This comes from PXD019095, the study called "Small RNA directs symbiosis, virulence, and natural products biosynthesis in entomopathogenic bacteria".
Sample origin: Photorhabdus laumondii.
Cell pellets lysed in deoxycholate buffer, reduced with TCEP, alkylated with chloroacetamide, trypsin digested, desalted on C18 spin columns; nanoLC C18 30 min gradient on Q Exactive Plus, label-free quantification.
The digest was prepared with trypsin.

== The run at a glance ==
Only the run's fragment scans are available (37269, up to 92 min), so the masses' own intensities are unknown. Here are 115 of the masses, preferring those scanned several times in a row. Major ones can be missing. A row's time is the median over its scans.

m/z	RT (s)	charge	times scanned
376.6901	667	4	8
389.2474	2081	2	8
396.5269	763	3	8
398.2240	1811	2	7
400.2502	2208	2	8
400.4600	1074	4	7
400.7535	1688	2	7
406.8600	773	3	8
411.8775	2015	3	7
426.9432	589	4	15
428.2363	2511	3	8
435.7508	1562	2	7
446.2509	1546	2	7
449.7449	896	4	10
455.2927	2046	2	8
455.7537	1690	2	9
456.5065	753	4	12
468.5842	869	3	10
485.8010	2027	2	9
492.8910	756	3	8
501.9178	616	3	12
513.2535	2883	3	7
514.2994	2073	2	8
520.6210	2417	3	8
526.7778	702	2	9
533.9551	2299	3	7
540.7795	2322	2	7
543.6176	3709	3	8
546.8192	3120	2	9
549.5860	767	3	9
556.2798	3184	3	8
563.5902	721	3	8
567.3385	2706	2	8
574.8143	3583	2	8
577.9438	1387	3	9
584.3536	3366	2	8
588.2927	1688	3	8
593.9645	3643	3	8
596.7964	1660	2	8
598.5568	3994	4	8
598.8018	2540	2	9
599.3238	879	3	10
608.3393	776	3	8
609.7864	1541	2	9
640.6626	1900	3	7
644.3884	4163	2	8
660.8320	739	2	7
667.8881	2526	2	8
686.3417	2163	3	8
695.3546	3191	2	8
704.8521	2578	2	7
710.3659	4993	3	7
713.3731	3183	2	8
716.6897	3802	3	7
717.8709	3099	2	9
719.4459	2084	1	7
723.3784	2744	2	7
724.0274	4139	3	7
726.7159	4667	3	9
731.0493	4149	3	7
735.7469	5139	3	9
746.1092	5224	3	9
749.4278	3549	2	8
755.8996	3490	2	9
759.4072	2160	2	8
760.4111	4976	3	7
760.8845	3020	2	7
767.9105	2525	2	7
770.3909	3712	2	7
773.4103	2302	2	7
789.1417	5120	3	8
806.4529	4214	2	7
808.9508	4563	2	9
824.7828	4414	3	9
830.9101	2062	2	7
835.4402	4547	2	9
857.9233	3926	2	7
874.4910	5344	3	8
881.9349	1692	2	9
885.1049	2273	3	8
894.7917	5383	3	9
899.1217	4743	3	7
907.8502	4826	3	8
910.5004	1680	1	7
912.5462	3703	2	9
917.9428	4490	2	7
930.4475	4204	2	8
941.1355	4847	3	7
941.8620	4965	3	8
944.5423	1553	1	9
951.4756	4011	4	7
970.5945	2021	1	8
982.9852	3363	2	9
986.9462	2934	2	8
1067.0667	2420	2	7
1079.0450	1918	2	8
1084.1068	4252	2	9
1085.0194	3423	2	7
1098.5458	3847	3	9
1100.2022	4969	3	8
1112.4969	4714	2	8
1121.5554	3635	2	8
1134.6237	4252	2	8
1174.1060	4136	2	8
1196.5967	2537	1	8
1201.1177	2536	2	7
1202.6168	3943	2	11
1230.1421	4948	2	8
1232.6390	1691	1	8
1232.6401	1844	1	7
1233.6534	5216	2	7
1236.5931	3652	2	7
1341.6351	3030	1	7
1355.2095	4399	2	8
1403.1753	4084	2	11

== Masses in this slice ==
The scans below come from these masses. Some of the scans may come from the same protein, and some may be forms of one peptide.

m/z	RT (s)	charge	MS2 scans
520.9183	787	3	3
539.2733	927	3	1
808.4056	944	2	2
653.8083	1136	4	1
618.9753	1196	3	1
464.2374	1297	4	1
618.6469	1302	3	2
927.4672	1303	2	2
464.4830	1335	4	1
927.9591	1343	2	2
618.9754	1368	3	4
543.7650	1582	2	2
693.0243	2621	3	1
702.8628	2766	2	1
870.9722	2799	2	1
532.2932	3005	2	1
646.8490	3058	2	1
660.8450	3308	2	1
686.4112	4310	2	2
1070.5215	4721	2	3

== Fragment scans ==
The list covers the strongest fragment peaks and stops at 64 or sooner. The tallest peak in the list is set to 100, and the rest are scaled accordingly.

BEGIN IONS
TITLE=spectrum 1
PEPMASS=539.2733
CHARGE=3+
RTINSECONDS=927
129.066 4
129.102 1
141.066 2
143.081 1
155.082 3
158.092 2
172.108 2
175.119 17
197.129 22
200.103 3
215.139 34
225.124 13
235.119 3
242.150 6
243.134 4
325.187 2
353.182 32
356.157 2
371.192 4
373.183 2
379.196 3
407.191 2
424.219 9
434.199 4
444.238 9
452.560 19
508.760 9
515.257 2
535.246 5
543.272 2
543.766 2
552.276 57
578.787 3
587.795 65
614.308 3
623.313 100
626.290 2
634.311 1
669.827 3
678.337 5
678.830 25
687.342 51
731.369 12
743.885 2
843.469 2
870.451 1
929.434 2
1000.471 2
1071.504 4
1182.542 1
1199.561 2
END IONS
Best match: ELQAASERPVTGSDR
P(correct): 99%
Other possibilities: none in contention
Peak annotations: 175.119 [y1], 434.199 [y4], 535.246 [y5], 634.311 [y6], 731.369 [y7], 444.238 [y8^2+], 508.760 [y9^2+], 552.276 [y10^2+], 587.795 [y11^2+], 623.313 [y12^2+], 687.342 [y13^2+], 743.885 [y14^2+], 243.134 [b2], 371.192 [b3], 158.092 [y1-17], 870.451 [y8-17], 543.272 [y10-18^2+], 543.766 [y10-17^2+], 578.787 [y11-18^2+], 614.308 [y12-18^2+], 678.337 [y13-18^2+], 678.830 [y13-17^2+], 225.124 [b2-18], 353.182 [b3-18], 424.219 [b4-18], 215.139 [a2], 143.081 [int(AA)], 172.108 [int(QA-28)], 197.129 [int(PV)], 200.103 [int(QA)], 242.150 [int(LQ)], 373.183 [int(SER)]

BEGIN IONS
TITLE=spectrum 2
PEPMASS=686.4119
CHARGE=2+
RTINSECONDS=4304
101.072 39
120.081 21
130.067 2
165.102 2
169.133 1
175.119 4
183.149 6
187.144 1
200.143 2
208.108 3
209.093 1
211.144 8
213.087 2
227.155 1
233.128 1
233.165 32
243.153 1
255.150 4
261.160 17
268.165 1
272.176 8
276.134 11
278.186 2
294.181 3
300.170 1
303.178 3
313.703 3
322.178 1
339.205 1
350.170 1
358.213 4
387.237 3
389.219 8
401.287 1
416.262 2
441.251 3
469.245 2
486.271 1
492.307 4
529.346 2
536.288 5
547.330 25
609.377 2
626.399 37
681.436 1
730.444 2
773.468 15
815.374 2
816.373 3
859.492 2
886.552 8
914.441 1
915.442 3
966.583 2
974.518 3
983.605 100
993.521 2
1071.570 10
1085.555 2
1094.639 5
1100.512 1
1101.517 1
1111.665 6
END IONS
Best match: LFQPLFPLIQR
P(correct): 99%
Other possibilities: none in contention
Peak annotations: 175.119 [y1], 303.178 [y2], 416.262 [y3], 529.346 [y4], 626.399 [y5], 313.703 [y5^2+], 773.468 [y6], 387.237 [y6^2+], 886.552 [y7], 983.605 [y8], 492.307 [y8^2+], 1111.665 [y9], 261.160 [b2], 389.219 [b3], 486.271 [b4], 609.377 [y5-17], 966.583 [y8-17], 1094.639 [y9-17], 469.245 [b4-17], 233.165 [a2], 183.149 [int(PL-28)], 211.144 [int(PL)], 276.134 [int(FQ)], 339.205 [int(QPL)], 358.213 [int(PLF)], 681.436 [int(PLFPLI)], 101.072 [imm(Q)], 120.081 [imm(F)]

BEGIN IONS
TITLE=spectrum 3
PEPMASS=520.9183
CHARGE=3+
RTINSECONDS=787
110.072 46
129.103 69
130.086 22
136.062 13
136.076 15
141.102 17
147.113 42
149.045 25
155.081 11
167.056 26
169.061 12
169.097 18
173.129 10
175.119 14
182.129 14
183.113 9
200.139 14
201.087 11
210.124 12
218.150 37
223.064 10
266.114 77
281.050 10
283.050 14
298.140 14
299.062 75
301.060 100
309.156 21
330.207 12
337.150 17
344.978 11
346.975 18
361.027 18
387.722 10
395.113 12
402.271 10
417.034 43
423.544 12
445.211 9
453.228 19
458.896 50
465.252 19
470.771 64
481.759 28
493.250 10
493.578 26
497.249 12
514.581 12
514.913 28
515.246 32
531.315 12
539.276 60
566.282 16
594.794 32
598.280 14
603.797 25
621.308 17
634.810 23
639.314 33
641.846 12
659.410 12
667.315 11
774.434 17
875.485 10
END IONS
Best match: unidentified

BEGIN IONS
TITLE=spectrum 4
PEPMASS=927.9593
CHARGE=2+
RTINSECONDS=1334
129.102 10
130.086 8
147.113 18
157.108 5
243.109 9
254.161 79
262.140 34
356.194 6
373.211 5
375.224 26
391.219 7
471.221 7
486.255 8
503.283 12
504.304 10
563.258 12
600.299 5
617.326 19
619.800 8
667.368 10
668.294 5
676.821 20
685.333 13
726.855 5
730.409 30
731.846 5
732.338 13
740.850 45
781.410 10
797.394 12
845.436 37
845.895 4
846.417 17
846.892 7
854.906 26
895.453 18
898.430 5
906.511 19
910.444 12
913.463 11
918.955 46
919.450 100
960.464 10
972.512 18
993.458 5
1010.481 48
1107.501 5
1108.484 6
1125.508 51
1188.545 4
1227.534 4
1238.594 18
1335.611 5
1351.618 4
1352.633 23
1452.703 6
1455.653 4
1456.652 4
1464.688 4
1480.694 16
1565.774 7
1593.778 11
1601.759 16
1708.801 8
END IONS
Best match: RPHLYNNN(deam)DINQLDK
P(correct): 99%
Other possibilities: none in contention
Peak annotations: 147.113 [y1], 262.140 [y2], 375.224 [y3], 503.283 [y4], 617.326 [y5], 730.409 [y6], 845.436 [y7], 960.464 [y8], 1188.545 [y10], 1351.618 [y11], 1464.688 [y12], 1601.759 [y13], 254.161 [b2], 391.219 [b3], 504.304 [b4], 667.368 [b5], 781.410 [b6], 895.453 [b7], 1010.481 [b8], 1125.508 [b9], 563.258 [b9^2+], 1238.594 [b10], 619.800 [b10^2+], 1352.633 [b11], 676.821 [b11^2+], 1480.694 [b12], 740.850 [b12^2+], 1593.778 [b13], 797.394 [b13^2+], 1708.801 [b14], 854.906 [b14^2+], 129.102 [y1-18], 130.086 [y1-17], 486.255 [y4-17], 600.299 [y5-17], 373.211 [b3-18], 993.458 [b8-17], 1107.501 [b9-18], 1108.484 [b9-17], 1335.611 [b11-17], 731.846 [b12-18^2+], 732.338 [b12-17^2+], 845.895 [b14-18^2+], 1452.703 [a12], 1565.774 [a13], 918.955 [precursor-18^2+], 919.450 [precursor-17^2+], 243.109 [int(NQ)], 356.194 [int(INQ)], 471.221 [int(DINQ)]

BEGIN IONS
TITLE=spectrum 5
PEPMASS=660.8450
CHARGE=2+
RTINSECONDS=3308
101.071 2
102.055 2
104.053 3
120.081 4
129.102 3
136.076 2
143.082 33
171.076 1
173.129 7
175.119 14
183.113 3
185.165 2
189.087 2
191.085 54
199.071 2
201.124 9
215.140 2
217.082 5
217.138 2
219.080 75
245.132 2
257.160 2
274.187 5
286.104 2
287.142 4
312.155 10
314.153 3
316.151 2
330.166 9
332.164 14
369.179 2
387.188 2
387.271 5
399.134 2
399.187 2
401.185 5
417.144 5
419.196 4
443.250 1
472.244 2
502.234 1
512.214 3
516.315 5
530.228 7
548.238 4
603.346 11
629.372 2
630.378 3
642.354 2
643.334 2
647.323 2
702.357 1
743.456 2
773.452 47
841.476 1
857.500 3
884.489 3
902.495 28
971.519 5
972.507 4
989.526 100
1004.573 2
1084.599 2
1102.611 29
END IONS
Best match: SMISELGSEIVR
P(correct): 99%
Other possibilities: none in contention
Peak annotations: 175.119 [y1], 274.187 [y2], 387.271 [y3], 516.315 [y4], 603.346 [y5], 773.452 [y7], 902.495 [y8], 989.526 [y9], 1102.611 [y10], 219.080 [b2], 332.164 [b3], 419.196 [b4], 548.238 [b5], 257.160 [y2-17], 642.354 [y6-18], 884.489 [y8-18], 971.519 [y9-18], 972.507 [y9-17], 1084.599 [y10-18], 314.153 [b3-18], 401.185 [b4-18], 530.228 [b5-18], 191.085 [a2], 173.129 [int(IS-28)], 183.113 [int(IS-18)], 189.087 [int(SE-28)], 199.071 [int(SE-18)], 201.124 [int(IS)], 217.082 [int(SE)], 217.138 [int(MI-28)], 245.132 [int(MI)], 312.155 [int(ISE-18)], 330.166 [int(ISE)], 387.188 [int(SELG)], 443.250 [int(ISEL)], 102.055 [imm(E)], 104.053 [imm(M)]

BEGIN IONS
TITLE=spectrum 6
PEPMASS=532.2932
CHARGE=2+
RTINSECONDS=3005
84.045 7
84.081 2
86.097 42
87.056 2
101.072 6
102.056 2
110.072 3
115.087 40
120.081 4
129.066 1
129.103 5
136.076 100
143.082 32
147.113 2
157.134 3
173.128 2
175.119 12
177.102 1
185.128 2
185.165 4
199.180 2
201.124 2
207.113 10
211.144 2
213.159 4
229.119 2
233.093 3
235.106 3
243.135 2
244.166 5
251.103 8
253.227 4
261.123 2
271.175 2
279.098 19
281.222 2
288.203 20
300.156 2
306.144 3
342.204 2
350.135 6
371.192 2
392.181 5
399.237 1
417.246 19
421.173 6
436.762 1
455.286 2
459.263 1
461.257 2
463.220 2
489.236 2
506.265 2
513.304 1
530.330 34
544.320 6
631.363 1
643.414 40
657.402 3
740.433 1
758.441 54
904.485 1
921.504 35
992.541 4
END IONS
Best match: AAYDLLELR
P(correct): 99%
Other possibilities: none in contention
Peak annotations: 175.119 [y1], 288.203 [y2], 417.246 [y3], 530.330 [y4], 643.414 [y5], 758.441 [y6], 921.504 [y7], 461.257 [y7^2+], 992.541 [y8], 143.082 [b2], 306.144 [b3], 421.173 [b4], 271.175 [y2-17], 399.237 [y3-18], 513.304 [y4-17], 740.433 [y6-18], 904.485 [y7-17], 115.087 [a2], 201.124 [int(DL-28)], 207.113 [int(AY-28)], 229.119 [int(DL)], 235.106 [int(AY)], 243.135 [int(LE)], 251.103 [int(YD-28)], 279.098 [int(YD)], 342.204 [int(DLL)], 350.135 [int(AYD)], 392.181 [int(YDL)], 463.220 [int(AYDL)], 84.045 [imm(E-18)], 86.097 [imm(L/I)], 102.056 [imm(E)], 136.076 [imm(Y)]

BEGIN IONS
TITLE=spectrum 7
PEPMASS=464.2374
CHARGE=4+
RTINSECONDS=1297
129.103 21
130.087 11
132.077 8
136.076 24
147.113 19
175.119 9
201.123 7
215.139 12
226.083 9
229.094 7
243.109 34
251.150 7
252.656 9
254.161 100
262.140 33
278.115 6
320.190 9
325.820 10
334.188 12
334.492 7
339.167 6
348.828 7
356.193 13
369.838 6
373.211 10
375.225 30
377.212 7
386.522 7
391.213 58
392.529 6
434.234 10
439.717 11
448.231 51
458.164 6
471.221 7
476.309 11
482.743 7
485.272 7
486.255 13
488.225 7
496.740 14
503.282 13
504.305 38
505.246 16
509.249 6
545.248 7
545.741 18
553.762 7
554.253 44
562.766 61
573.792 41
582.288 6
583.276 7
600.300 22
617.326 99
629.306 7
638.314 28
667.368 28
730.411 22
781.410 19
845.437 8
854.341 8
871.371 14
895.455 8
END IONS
Against scan 4, the neutral mass is about 0.98 Da lighter. Recurring here: that scan's b7, y1, y2, y3, y4, y5, y6 and y7. Shifted by that mass, divided by the ion's charge: that scan's b9^2+ to 562.766.
Best match: RPHLYNNNDINQLDK
P(correct): 99%
Other possibilities: none in contention
Peak annotations: 147.113 [y1], 262.140 [y2], 375.225 [y3], 503.282 [y4], 617.326 [y5], 730.411 [y6], 845.437 [y7], 254.161 [b2], 504.305 [b4], 252.656 [b4^2+], 667.368 [b5], 334.188 [b5^2+], 781.410 [b6], 895.455 [b7], 448.231 [b7^2+], 562.766 [b9^2+], 129.103 [y1-18], 130.087 [y1-17], 485.272 [y4-18], 486.255 [y4-17], 600.300 [y5-17], 373.211 [b3-18], 439.717 [b7-17^2+], 496.740 [b8-17^2+], 553.762 [b9-18^2+], 554.253 [b9-17^2+], 476.309 [a4], 229.094 [int(NN)], 243.109 [int(NQ)], 251.150 [int(HL)], 278.115 [int(YN)], 356.193 [int(INQ)], 458.164 [int(NNND)], 471.221 [int(DINQ)], 505.246 [int(LYNN)], 136.076 [imm(Y)]

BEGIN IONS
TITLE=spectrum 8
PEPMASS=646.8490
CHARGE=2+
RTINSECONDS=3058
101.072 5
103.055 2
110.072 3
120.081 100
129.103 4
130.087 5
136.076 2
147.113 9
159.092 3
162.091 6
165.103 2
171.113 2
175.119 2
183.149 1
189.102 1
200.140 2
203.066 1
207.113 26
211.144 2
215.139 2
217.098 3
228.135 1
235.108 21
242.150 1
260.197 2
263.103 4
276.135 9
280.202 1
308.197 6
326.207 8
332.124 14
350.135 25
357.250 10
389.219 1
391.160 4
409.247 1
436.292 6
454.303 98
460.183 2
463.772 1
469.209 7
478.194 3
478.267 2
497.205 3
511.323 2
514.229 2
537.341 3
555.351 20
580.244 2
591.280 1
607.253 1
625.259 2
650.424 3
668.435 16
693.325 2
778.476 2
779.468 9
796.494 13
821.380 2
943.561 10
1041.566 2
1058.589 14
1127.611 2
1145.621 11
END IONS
Best match: FSDFQLTPPIK
P(correct): 99%
Other possibilities: none in contention
Peak annotations: 147.113 [y1], 260.197 [y2], 357.250 [y3], 454.303 [y4], 555.351 [y5], 668.435 [y6], 796.494 [y7], 943.561 [y8], 1058.589 [y9], 1145.621 [y10], 235.108 [b2], 350.135 [b3], 497.205 [b4], 625.259 [b5], 129.103 [y1-18], 130.087 [y1-17], 436.292 [y4-18], 537.341 [y5-18], 650.424 [y6-18], 326.207 [y6-17^2+], 778.476 [y7-18], 779.468 [y7-17], 463.772 [y8-17^2+], 1041.566 [y9-17], 1127.611 [y10-18], 217.098 [b2-18], 332.124 [b3-18], 607.253 [b5-18], 821.380 [b7-18], 207.113 [a2], 469.209 [a4], 183.149 [int(PI-28)], 203.066 [int(SD)], 211.144 [int(PI)], 215.139 [int(LT)], 242.150 [int(QL)], 263.103 [int(DF)], 276.135 [int(FQ)], 308.197 [int(PPI)], 389.219 [int(FQL)], 391.160 [int(DFQ)], 409.247 [int(LTPP)], 478.194 [int(SDFQ)], 101.072 [imm(Q)], 120.081 [imm(F)]

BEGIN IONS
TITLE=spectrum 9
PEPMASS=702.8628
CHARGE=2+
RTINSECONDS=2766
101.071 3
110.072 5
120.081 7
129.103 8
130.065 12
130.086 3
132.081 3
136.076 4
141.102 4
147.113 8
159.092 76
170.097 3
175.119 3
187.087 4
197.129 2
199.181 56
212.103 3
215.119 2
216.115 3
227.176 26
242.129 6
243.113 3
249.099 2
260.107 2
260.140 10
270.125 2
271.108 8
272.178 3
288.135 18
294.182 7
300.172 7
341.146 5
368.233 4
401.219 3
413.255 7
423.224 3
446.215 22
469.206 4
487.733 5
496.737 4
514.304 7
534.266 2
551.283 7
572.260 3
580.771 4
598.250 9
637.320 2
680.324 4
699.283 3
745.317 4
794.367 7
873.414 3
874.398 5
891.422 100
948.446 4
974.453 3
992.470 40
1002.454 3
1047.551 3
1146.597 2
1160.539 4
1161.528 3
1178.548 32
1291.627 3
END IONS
Best match: unassigned

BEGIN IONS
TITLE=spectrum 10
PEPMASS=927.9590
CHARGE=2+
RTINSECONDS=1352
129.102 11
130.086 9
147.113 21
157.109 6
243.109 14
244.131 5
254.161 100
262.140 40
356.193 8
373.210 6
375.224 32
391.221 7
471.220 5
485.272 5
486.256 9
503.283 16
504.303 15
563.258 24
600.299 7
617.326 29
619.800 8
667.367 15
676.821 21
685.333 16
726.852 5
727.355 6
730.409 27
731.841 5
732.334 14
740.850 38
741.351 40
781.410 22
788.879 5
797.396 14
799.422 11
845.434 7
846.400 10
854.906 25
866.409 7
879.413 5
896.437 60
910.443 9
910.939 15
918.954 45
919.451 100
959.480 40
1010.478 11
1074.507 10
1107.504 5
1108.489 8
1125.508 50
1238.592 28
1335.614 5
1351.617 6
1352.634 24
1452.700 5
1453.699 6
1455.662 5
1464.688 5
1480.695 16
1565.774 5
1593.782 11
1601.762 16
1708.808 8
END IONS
The same precursor as scan 4 and at about the same time. A modification may sit on another residue here, which would move the fragments between the two sites. Shared peaks include scan 4's y3, y4, y5, y6, y7, y11, y12 and y13.
Best match: RPHLYNN(deam)NDINQLDK
P(correct): 99%
Other possibilities: none in contention
Peak annotations: 147.113 [y1], 262.140 [y2], 375.224 [y3], 503.283 [y4], 617.326 [y5], 730.409 [y6], 845.434 [y7], 959.480 [y8], 1074.507 [y9], 1351.617 [y11], 1464.688 [y12], 1601.762 [y13], 254.161 [b2], 391.221 [b3], 504.303 [b4], 667.367 [b5], 781.410 [b6], 896.437 [b7], 1010.478 [b8], 1125.508 [b9], 563.258 [b9^2+], 1238.592 [b10], 619.800 [b10^2+], 1352.634 [b11], 676.821 [b11^2+], 1480.695 [b12], 740.850 [b12^2+], 1593.782 [b13], 797.396 [b13^2+], 1708.808 [b14], 854.906 [b14^2+], 129.102 [y1-18], 130.086 [y1-17], 244.131 [y2-18], 485.272 [y4-18], 486.256 [y4-17], 600.299 [y5-17], 373.210 [b3-18], 879.413 [b7-17], 1107.504 [b9-18], 1108.489 [b9-17], 1335.614 [b11-17], 731.841 [b12-18^2+], 732.334 [b12-17^2+], 788.879 [b13-17^2+], 846.400 [b14-17^2+], 1452.700 [a12], 1565.774 [a13], 918.954 [precursor-18^2+], 919.451 [precursor-17^2+], 243.109 [int(NQ)], 356.193 [int(INQ)], 471.220 [int(DINQ)], 741.351 [b12^2+ M+1], 1453.699 [a12 M+1]

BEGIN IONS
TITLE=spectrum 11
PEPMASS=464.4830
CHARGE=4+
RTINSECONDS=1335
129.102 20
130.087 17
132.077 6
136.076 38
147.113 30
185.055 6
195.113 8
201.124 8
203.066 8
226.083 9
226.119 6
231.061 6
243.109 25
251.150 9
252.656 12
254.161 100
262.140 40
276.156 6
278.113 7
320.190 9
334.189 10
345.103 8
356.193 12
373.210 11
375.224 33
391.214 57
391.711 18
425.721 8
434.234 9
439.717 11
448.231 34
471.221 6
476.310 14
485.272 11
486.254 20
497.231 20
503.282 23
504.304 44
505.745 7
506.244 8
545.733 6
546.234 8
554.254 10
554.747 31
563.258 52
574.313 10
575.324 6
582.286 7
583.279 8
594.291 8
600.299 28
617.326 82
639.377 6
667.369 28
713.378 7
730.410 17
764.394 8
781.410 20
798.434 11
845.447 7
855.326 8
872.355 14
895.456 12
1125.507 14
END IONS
Same neutral mass as scan 10, at another charge and at about the same time. A modification may sit on another residue here, which would move the fragments between the two sites. Shared peaks include scan 10's b9, b9^2+, y1, y2, y3, y4, y5 and y6.
Best match: RPHLYNNN(deam)DINQLDK
P(correct): 85%
Other possibilities: something unlisted [15%]
Peak annotations: 147.113 [y1], 262.140 [y2], 375.224 [y3], 503.282 [y4], 617.326 [y5], 730.410 [y6], 254.161 [b2], 504.304 [b4], 252.656 [b4^2+], 667.369 [b5], 334.189 [b5^2+], 781.410 [b6], 895.456 [b7], 448.231 [b7^2+], 505.745 [b8^2+], 1125.507 [b9], 563.258 [b9^2+], 129.102 [y1-18], 130.087 [y1-17], 485.272 [y4-18], 486.254 [y4-17], 600.299 [y5-17], 713.378 [y6-17], 373.210 [b3-18], 439.717 [b7-17^2+], 497.231 [b8-17^2+], 554.254 [b9-18^2+], 554.747 [b9-17^2+], 476.310 [a4], 639.377 [a5], 203.066 [int(N(deam)D-28)], 231.061 [int(N(deam)D)], 243.109 [int(NQ)], 251.150 [int(HL)], 278.113 [int(YN)], 345.103 [int(NN(deam)D)], 356.193 [int(INQ)], 471.221 [int(DINQ)], 136.076 [imm(Y)], 506.244 [b8^2+ M+1]

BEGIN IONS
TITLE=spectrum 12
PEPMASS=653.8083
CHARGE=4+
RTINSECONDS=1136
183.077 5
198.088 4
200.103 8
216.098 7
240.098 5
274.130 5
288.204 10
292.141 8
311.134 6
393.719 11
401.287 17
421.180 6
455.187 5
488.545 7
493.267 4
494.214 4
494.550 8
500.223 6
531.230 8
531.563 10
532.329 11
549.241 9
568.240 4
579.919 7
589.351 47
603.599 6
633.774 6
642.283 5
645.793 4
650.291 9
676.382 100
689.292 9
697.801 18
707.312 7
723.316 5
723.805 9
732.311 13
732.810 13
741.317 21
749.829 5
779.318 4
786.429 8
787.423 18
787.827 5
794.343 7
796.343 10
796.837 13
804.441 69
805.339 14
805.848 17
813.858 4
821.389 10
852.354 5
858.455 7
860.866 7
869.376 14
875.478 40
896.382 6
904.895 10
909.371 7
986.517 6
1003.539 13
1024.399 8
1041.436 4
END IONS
Best match: GPHEQTGSDDKNQSQQAQSGMLLR
P(correct): 99%
Other possibilities: none in contention
Peak annotations: 288.204 [y2], 401.287 [y3], 532.329 [y4], 589.351 [y5], 676.382 [y6], 804.441 [y7], 875.478 [y8], 1003.539 [y9], 292.141 [b3], 421.180 [b4], 549.241 [b5], 650.291 [b6], 707.312 [b7], 794.343 [b8], 909.371 [b9], 455.187 [b9^2+], 1024.399 [b10], 633.774 [b12^2+], 697.801 [b13^2+], 741.317 [b14^2+], 494.550 [b14^3+], 805.339 [b15^2+], 869.376 [b16^2+], 579.919 [b16^3+], 904.895 [b17^2+], 603.599 [b17^3+], 786.429 [y7-18], 393.719 [y7-18^2+], 858.455 [y8-17], 986.517 [y9-17], 493.267 [y9-18^2+], 274.130 [b3-18], 531.230 [b5-18], 568.240 [b11-17^2+], 732.311 [b14-18^2+], 732.810 [b14-17^2+], 796.343 [b15-18^2+], 796.837 [b15-17^2+], 860.866 [b16-17^2+], 896.382 [b17-17^2+], 198.088 [int(QS-18)], 200.103 [int(QA)], 216.098 [int(QS)], 805.848 [b15^2+ M+1]

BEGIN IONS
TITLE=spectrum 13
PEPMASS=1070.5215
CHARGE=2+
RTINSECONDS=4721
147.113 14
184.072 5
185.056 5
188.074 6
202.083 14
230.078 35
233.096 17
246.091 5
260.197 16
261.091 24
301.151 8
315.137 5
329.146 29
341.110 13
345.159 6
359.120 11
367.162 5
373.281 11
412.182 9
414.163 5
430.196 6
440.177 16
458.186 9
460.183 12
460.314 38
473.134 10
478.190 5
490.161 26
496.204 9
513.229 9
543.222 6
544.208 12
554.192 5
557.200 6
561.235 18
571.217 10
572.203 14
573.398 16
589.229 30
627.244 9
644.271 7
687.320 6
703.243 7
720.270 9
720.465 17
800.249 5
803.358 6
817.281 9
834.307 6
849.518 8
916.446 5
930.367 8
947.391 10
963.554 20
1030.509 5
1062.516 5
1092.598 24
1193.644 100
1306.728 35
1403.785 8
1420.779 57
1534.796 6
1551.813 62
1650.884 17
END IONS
Best match: unknown

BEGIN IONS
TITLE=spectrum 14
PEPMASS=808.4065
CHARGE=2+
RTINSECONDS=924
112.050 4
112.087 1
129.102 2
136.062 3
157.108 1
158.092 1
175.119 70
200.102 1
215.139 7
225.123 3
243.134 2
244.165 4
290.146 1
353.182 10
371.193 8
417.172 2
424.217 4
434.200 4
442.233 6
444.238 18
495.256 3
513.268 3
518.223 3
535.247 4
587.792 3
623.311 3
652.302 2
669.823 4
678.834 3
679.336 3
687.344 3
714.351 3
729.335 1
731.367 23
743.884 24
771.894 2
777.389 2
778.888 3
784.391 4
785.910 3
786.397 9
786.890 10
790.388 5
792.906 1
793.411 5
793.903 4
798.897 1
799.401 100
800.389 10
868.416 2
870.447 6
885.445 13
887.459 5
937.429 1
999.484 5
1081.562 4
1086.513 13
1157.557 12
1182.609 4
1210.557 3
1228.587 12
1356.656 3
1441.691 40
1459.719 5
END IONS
Same neutral mass as scan 1, at another charge and at about the same time. The peaks in common include that scan's y4, y5, y7, y8^2+, y11^2+, y12^2+, y13^2+ and y14^2+.
Best match: ELQAASERPVTGSDR
P(correct): 99%
Other possibilities: none in contention
Peak annotations: 175.119 [y1], 290.146 [y2], 434.200 [y4], 535.247 [y5], 731.367 [y7], 887.459 [y8], 444.238 [y8^2+], 587.792 [y11^2+], 623.311 [y12^2+], 687.344 [y13^2+], 743.884 [y14^2+], 243.134 [b2], 371.193 [b3], 442.233 [b4], 513.268 [b5], 729.335 [b7], 885.445 [b8], 1081.562 [b10], 1182.609 [b11], 1441.691 [b14], 157.108 [y1-18], 158.092 [y1-17], 417.172 [y4-17], 518.223 [y5-17], 870.447 [y8-17], 999.484 [y9-17], 1086.513 [y10-17], 1157.557 [y11-17], 1228.587 [y12-17], 1356.656 [y13-17], 678.834 [y13-17^2+], 225.123 [b2-18], 353.182 [b3-18], 424.217 [b4-18], 495.256 [b5-18], 868.416 [b8-17], 215.139 [a2], 799.401 [precursor-18^2+], 200.102 [int(QA)], 112.087 [imm(R-17)], 679.336 [y13-17^2+ M+1]

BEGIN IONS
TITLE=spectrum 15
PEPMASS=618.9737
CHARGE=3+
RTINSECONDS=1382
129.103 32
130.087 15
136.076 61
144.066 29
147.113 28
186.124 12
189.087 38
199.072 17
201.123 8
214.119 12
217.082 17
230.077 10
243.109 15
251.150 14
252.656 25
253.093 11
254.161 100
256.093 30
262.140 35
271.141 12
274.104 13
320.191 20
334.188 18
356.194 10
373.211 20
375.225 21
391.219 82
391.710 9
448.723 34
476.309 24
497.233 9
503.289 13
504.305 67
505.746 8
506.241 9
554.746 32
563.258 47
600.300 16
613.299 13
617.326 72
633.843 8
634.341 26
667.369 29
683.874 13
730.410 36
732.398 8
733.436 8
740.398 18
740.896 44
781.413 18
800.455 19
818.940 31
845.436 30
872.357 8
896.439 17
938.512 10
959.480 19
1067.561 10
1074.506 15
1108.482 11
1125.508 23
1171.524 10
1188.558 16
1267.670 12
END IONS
Same neutral mass as scan 11, in a different charge state. A modification may sit on another residue here, which would move the fragments between the two sites. Recurring here: scan 11's b8^2+, b9, b9^2+, y1, y2, y3, y5 and y6.
Best match: RPHLYNN(deam)NDINQLDK
P(correct): 95%
Other possibilities: none in contention
Peak annotations: 147.113 [y1], 262.140 [y2], 375.225 [y3], 617.326 [y5], 730.410 [y6], 845.436 [y7], 959.480 [y8], 1074.506 [y9], 1188.558 [y10], 254.161 [b2], 391.219 [b3], 504.305 [b4], 252.656 [b4^2+], 667.369 [b5], 334.188 [b5^2+], 781.413 [b6], 896.439 [b7], 448.723 [b7^2+], 505.746 [b8^2+], 1125.508 [b9], 563.258 [b9^2+], 129.103 [y1-18], 130.087 [y1-17], 600.300 [y5-17], 1171.524 [y10-17], 373.211 [b3-18], 497.233 [b8-17^2+], 1108.482 [b9-17], 554.746 [b9-17^2+], 476.309 [a4], 613.299 [precursor-17^3+], 230.077 [int(NN(deam))], 243.109 [int(NQ)], 251.150 [int(HL)], 356.194 [int(INQ)], 136.076 [imm(Y)], 506.241 [b8^2+ M+1]

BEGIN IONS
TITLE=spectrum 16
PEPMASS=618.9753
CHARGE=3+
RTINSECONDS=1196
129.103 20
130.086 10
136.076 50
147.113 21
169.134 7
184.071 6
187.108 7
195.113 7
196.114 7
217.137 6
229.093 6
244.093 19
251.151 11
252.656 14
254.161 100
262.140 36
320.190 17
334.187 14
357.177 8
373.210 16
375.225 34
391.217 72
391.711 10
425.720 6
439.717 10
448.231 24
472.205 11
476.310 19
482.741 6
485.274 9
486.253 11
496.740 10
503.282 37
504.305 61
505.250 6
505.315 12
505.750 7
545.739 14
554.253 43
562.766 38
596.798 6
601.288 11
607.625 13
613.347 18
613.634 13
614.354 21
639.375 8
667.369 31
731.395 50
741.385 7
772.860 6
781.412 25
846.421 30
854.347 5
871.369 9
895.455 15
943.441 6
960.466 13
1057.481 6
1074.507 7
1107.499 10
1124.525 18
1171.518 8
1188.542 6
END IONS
Same neutral mass as scan 4, in a different charge state, but 2 min earlier. A modification may sit on another residue here, which would move the fragments between the two sites. The peaks in common include that scan's b6, b7, y1, y2, y3, y4, y8 and y10.
Best match: RPHLYNNNDIN(deam)QLDK
P(correct): 99%
Other possibilities: none in contention
Peak annotations: 147.113 [y1], 262.140 [y2], 375.225 [y3], 503.282 [y4], 731.395 [y6], 846.421 [y7], 960.466 [y8], 1074.507 [y9], 1188.542 [y10], 254.161 [b2], 391.217 [b3], 196.114 [b3^2+], 504.305 [b4], 252.656 [b4^2+], 667.369 [b5], 334.187 [b5^2+], 781.412 [b6], 895.455 [b7], 448.231 [b7^2+], 505.250 [b8^2+], 1124.525 [b9], 562.766 [b9^2+], 129.103 [y1-18], 130.086 [y1-17], 485.274 [y4-18], 486.253 [y4-17], 601.288 [y5-17], 943.441 [y8-17], 1057.481 [y9-17], 1171.518 [y10-17], 373.210 [b3-18], 187.108 [b3-18^2+], 439.717 [b7-17^2+], 496.740 [b8-17^2+], 1107.499 [b9-17], 554.253 [b9-17^2+], 476.310 [a4], 639.375 [a5], 229.093 [int(NN)], 244.093 [int(N(deam)Q)], 251.151 [int(HL)], 357.177 [int(IN(deam)Q)], 472.205 [int(DIN(deam)Q)], 136.076 [imm(Y)], 505.315 [b4 M+1], 505.750 [b8^2+ M+1]

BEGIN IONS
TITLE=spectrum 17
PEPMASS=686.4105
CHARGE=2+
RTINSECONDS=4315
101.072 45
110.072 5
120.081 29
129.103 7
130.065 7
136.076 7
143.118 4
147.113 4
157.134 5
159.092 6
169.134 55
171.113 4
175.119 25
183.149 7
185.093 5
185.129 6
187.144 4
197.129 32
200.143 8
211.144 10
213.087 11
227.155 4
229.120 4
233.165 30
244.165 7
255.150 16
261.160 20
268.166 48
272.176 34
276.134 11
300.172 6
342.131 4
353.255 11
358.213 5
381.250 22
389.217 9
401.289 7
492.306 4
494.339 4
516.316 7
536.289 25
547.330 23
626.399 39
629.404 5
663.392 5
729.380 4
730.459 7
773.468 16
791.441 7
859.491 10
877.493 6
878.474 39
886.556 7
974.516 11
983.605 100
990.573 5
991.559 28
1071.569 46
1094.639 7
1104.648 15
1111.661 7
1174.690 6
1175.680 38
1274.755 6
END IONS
Same precursor as scan 2 and at about the same time. Shared peaks include that scan's b3, y1, y5, y6, y7, y8, y8^2+ and y9.
Best match: LFQPLFPLIQR
P(correct): 99%
Other possibilities: none in contention
Peak annotations: 175.119 [y1], 626.399 [y5], 773.468 [y6], 886.556 [y7], 983.605 [y8], 492.306 [y8^2+], 1111.661 [y9], 261.160 [b2], 389.217 [b3], 1094.639 [y9-17], 233.165 [a2], 358.213 [int(PLF)], 101.072 [imm(Q)], 120.081 [imm(F)]

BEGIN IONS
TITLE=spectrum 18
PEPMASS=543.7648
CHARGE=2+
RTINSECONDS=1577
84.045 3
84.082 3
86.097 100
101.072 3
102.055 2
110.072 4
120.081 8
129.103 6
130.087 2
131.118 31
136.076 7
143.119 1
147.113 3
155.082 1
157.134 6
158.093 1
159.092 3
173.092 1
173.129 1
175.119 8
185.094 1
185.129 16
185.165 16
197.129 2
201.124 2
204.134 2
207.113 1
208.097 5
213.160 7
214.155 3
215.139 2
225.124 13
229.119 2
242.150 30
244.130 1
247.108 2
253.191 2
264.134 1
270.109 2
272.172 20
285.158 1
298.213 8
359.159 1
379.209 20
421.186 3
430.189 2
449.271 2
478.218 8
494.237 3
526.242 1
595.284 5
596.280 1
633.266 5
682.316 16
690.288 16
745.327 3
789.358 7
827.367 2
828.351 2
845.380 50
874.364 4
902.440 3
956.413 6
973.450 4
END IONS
Best match: LQYSTDGFR
P(correct): 99%
Other possibilities: none in contention
Peak annotations: 175.119 [y1], 379.209 [y3], 494.237 [y4], 595.284 [y5], 682.316 [y6], 845.380 [y7], 242.150 [b2], 158.093 [y1-17], 827.367 [y7-18], 828.351 [y7-17], 956.413 [y8-17], 478.218 [y8-18^2+], 225.124 [b2-17], 214.155 [a2], 84.045 [imm(Q-17)], 86.097 [imm(L/I)], 101.072 [imm(Q)], 120.081 [imm(F)], 136.076 [imm(Y)], 596.280 [y5 M+1]

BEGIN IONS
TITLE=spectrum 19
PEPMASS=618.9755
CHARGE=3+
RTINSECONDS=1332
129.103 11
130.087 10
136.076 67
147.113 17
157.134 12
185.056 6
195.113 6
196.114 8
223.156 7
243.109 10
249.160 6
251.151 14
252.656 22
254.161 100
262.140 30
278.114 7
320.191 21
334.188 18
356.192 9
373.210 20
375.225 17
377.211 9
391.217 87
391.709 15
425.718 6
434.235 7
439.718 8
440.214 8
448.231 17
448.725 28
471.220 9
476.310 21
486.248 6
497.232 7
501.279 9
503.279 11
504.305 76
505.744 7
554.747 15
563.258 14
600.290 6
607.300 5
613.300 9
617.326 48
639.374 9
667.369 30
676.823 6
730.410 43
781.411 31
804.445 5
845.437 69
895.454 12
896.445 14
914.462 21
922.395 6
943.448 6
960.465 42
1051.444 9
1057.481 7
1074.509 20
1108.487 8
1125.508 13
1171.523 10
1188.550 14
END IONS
The same precursor as scan 16, but 2 min later. A modification may sit on another residue here, which would move the fragments between the two sites. Shared peaks include that scan's b7^2+, y1, y2, y3, y4, y8, y9 and y10.
Best match: RPHLYNNN(deam)DINQLDK
P(correct): 70%
Other possibilities: RPHLYNN(deam)NDINQLDK [30%]
Positional isomers that this scan does not fully resolve.
Peak annotations, taking the likeliest candidate: 147.113 [y1], 262.140 [y2], 375.225 [y3], 503.279 [y4], 617.326 [y5], 730.410 [y6], 845.437 [y7], 960.465 [y8], 1074.509 [y9], 1188.550 [y10], 254.161 [b2], 391.217 [b3], 196.114 [b3^2+], 504.305 [b4], 252.656 [b4^2+], 667.369 [b5], 334.188 [b5^2+], 781.411 [b6], 895.454 [b7], 448.231 [b7^2+], 505.744 [b8^2+], 1125.508 [b9], 563.258 [b9^2+], 676.823 [b11^2+], 129.103 [y1-18], 130.087 [y1-17], 1057.481 [y9-17], 1171.523 [y10-17], 373.210 [b3-18], 439.718 [b7-17^2+], 497.232 [b8-17^2+], 1108.487 [b9-17], 554.747 [b9-17^2+], 476.310 [a4], 639.374 [a5], 613.300 [precursor-17^3+], 223.156 [int(HL-28)], 243.109 [int(NQ)], 251.151 [int(HL)], 278.114 [int(YN)], 356.192 [int(INQ)], 471.220 [int(DINQ)], 136.076 [imm(Y)], 440.214 [b7-17^2+ M+1]

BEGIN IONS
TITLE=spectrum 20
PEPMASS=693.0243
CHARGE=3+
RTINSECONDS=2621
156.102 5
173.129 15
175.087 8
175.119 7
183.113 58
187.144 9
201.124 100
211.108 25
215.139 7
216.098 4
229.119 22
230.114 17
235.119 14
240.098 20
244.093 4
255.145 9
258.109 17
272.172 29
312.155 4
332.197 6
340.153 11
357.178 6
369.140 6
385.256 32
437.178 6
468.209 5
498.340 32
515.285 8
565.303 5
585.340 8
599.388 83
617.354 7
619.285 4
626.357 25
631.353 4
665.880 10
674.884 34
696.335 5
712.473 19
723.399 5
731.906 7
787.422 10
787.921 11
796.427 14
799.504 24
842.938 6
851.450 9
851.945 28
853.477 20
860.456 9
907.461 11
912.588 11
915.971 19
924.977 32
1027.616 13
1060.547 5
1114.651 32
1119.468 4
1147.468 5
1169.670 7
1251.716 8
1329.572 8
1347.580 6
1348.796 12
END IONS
Best match: EVEQENPHSDLSITIIPR
P(correct): 99%
Other possibilities: none in contention
Peak annotations: 175.119 [y1], 272.172 [y2], 385.256 [y3], 498.340 [y4], 599.388 [y5], 712.473 [y6], 799.504 [y7], 912.588 [y8], 1027.616 [y9], 1114.651 [y10], 1251.716 [y11], 626.357 [y11^2+], 674.884 [y12^2+], 731.906 [y13^2+], 796.427 [y14^2+], 860.456 [y15^2+], 924.977 [y16^2+], 229.119 [b2], 255.145 [y2-17], 617.354 [y11-18^2+], 665.880 [y12-18^2+], 723.399 [y13-17^2+], 787.422 [y14-18^2+], 787.921 [y14-17^2+], 851.450 [y15-18^2+], 851.945 [y15-17^2+], 915.971 [y16-18^2+], 211.108 [b2-18], 340.153 [b3-18], 468.209 [b4-18], 1147.468 [b10-18], 1347.580 [b12-18], 201.124 [a2], 187.144 [int(IT-28)], 215.139 [int(IT)], 216.098 [int(EN-28)], 230.114 [int(EQ-28)], 235.119 [int(PH)], 240.098 [int(EQ-18)], 244.093 [int(EN)], 258.109 [int(EQ)], 357.178 [int(VEQ)], 437.178 [int(PHSD)]

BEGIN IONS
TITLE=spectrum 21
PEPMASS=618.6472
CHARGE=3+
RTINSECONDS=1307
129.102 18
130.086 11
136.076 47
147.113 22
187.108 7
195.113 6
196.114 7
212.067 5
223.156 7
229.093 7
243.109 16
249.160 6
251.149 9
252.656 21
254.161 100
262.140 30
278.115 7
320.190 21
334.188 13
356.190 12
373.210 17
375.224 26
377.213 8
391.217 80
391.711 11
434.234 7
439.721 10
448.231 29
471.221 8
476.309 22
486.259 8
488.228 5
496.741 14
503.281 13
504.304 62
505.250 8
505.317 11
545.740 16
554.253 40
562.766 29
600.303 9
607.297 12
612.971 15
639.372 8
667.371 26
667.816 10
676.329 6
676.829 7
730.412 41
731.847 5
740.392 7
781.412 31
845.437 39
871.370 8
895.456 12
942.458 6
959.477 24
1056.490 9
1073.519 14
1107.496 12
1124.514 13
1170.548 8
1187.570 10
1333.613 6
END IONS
The same neutral mass as scan 7, in a different charge state and at about the same time. The peaks in common include that scan's b7^2+, b9^2+, y1, y2, y3, y4, y6 and y7.
Best match: RPHLYNNNDINQLDK
P(correct): 99%
Other possibilities: none in contention
Peak annotations: 147.113 [y1], 262.140 [y2], 375.224 [y3], 503.281 [y4], 730.412 [y6], 845.437 [y7], 959.477 [y8], 1073.519 [y9], 1187.570 [y10], 254.161 [b2], 391.217 [b3], 196.114 [b3^2+], 504.304 [b4], 252.656 [b4^2+], 667.371 [b5], 334.188 [b5^2+], 781.412 [b6], 895.456 [b7], 448.231 [b7^2+], 505.250 [b8^2+], 1124.514 [b9], 562.766 [b9^2+], 676.329 [b11^2+], 129.102 [y1-18], 130.086 [y1-17], 486.259 [y4-17], 600.303 [y5-17], 942.458 [y8-17], 1056.490 [y9-17], 1170.548 [y10-17], 373.210 [b3-18], 187.108 [b3-18^2+], 439.721 [b7-17^2+], 496.741 [b8-17^2+], 1107.496 [b9-17], 554.253 [b9-17^2+], 667.816 [b11-17^2+], 731.847 [b12-17^2+], 476.309 [a4], 639.372 [a5], 612.971 [precursor-17^3+], 223.156 [int(HL-28)], 229.093 [int(NN)], 243.109 [int(NQ)], 251.149 [int(HL)], 278.115 [int(YN)], 356.190 [int(INQ)], 471.221 [int(DINQ)], 136.076 [imm(Y)], 676.829 [b11^2+ M+1]

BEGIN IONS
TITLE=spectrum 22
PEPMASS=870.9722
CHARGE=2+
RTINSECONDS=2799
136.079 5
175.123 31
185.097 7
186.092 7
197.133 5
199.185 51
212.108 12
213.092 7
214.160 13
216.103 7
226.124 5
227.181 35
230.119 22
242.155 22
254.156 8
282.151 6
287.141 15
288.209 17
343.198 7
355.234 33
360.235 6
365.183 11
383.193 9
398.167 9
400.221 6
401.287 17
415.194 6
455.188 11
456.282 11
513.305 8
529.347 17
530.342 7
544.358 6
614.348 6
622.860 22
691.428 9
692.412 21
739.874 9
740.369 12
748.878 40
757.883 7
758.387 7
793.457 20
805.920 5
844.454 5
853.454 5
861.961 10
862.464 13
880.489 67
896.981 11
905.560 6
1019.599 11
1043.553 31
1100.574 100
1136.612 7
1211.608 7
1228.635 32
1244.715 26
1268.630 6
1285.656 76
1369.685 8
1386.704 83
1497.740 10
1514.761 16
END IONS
Best match: LLQTGQGYSTYQLLR
P(correct): 99%
Other possibilities: none in contention
Peak annotations: 401.287 [y3], 529.347 [y4], 692.412 [y5], 793.457 [y6], 880.489 [y7], 1043.553 [y8], 1100.574 [y9], 1228.635 [y10], 1285.656 [y11], 1386.704 [y12], 1514.761 [y13], 757.883 [y13^2+], 355.234 [b3], 456.282 [b4], 513.305 [b5], 1211.608 [y10-17], 1268.630 [y11-17], 1369.685 [y12-17], 1497.740 [y13-17], 748.878 [y13-18^2+], 805.920 [y14-17^2+], 861.961 [precursor-18^2+], 343.198 [int(LQT)], 400.221 [int(LQTG)], 415.194 [int(QTGQ)], 530.342 [y4 M+1], 758.387 [y13^2+ M+1], 862.464 [precursor-18^2+ M+1]

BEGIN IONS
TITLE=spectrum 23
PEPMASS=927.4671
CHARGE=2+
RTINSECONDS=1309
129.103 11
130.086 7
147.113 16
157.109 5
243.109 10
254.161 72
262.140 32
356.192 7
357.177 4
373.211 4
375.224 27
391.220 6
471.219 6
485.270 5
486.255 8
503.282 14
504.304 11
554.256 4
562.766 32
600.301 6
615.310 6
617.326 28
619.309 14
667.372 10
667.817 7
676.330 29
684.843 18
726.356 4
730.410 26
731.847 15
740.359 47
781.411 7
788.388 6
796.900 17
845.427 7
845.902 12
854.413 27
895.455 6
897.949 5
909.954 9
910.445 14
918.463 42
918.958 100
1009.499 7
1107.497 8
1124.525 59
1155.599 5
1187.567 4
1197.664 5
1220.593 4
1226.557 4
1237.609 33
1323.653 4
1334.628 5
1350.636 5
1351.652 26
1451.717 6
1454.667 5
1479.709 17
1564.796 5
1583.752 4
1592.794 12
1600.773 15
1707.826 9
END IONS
Same neutral mass as scan 21, at another charge and at about the same time. Shared peaks include that scan's b9^2+, b11^2+, y1, y2, y3, y4, y6 and y10.
Best match: RPHLYNNNDINQLDK
P(correct): 99%
Other possibilities: none in contention
Peak annotations: 147.113 [y1], 262.140 [y2], 375.224 [y3], 503.282 [y4], 617.326 [y5], 730.410 [y6], 1187.567 [y10], 1350.636 [y11], 1600.773 [y13], 254.161 [b2], 391.220 [b3], 504.304 [b4], 667.372 [b5], 781.411 [b6], 895.455 [b7], 1009.499 [b8], 1124.525 [b9], 562.766 [b9^2+], 1237.609 [b10], 619.309 [b10^2+], 1351.652 [b11], 676.330 [b11^2+], 1479.709 [b12], 740.359 [b12^2+], 1592.794 [b13], 796.900 [b13^2+], 1707.826 [b14], 854.413 [b14^2+], 129.103 [y1-18], 130.086 [y1-17], 485.270 [y4-18], 486.255 [y4-17], 600.301 [y5-17], 1583.752 [y13-17], 373.211 [b3-18], 1107.497 [b9-17], 554.256 [b9-17^2+], 1220.593 [b10-17], 1334.628 [b11-17], 667.817 [b11-17^2+], 731.847 [b12-17^2+], 788.388 [b13-17^2+], 845.902 [b14-17^2+], 1323.653 [a11], 1451.717 [a12], 1564.796 [a13], 918.463 [precursor-18^2+], 918.958 [precursor-17^2+], 243.109 [int(NQ)], 356.192 [int(INQ)], 357.177 [int(QLD)], 471.219 [int(DINQ)]

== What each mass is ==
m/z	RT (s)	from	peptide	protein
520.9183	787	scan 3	no label	-
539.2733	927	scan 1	ELQAASERPVTGSDR	pcnB
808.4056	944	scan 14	ELQAASERPVTGSDR	pcnB
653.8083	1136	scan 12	GPHEQTGSDDKNQSQQAQSGMLLR	pcnB
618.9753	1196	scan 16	RPHLYNNNDIN(deam)QLDK	hpaB
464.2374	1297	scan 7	RPHLYNNNDINQLDK	hpaB
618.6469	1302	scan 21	RPHLYNNNDINQLDK	hpaB
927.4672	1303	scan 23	RPHLYNNNDINQLDK	hpaB
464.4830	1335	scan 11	RPHLYNNN(deam)DINQLDK	hpaB
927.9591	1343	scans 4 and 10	RPHLYNNN(deam)DINQLDK	hpaB
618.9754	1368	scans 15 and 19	RPHLYNN(deam)NDINQLDK	hpaB
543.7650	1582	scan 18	LQYSTDGFR	DUF1349 domain-containing protein (A0A6L9JTK9)
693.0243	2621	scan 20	EVEQENPHSDLSITIIPR	pcnB
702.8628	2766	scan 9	no label	-
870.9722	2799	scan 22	LLQTGQGYSTYQLLR	pcnB
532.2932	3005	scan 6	AAYDLLELR	pcnB
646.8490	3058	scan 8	FSDFQLTPPIK	DUF1349 domain-containing protein (A0A6L9JTK9)
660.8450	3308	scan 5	SMISELGSEIVR	pcnB
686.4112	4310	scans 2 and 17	LFQPLFPLIQR	pcnB
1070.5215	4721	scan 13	no label	-

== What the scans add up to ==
- Scans 1, 2, 5, 6, 12, 14, 17, 20 and 22: 7 peptides of Poly(A) polymerase I (pcnB, A0A6L9JUY3). These scans cover residues 31-45, 73-90, 181-204, 310-324, 328-338, 456-464 and 493-504 of its 521 residues.
- Scans 8 and 18: 2 peptides of DUF1349 domain-containing protein (GPY51_14950, A0A6L9JTK9). These scans cover residues 134-142 and 176-186 of its 193 residues.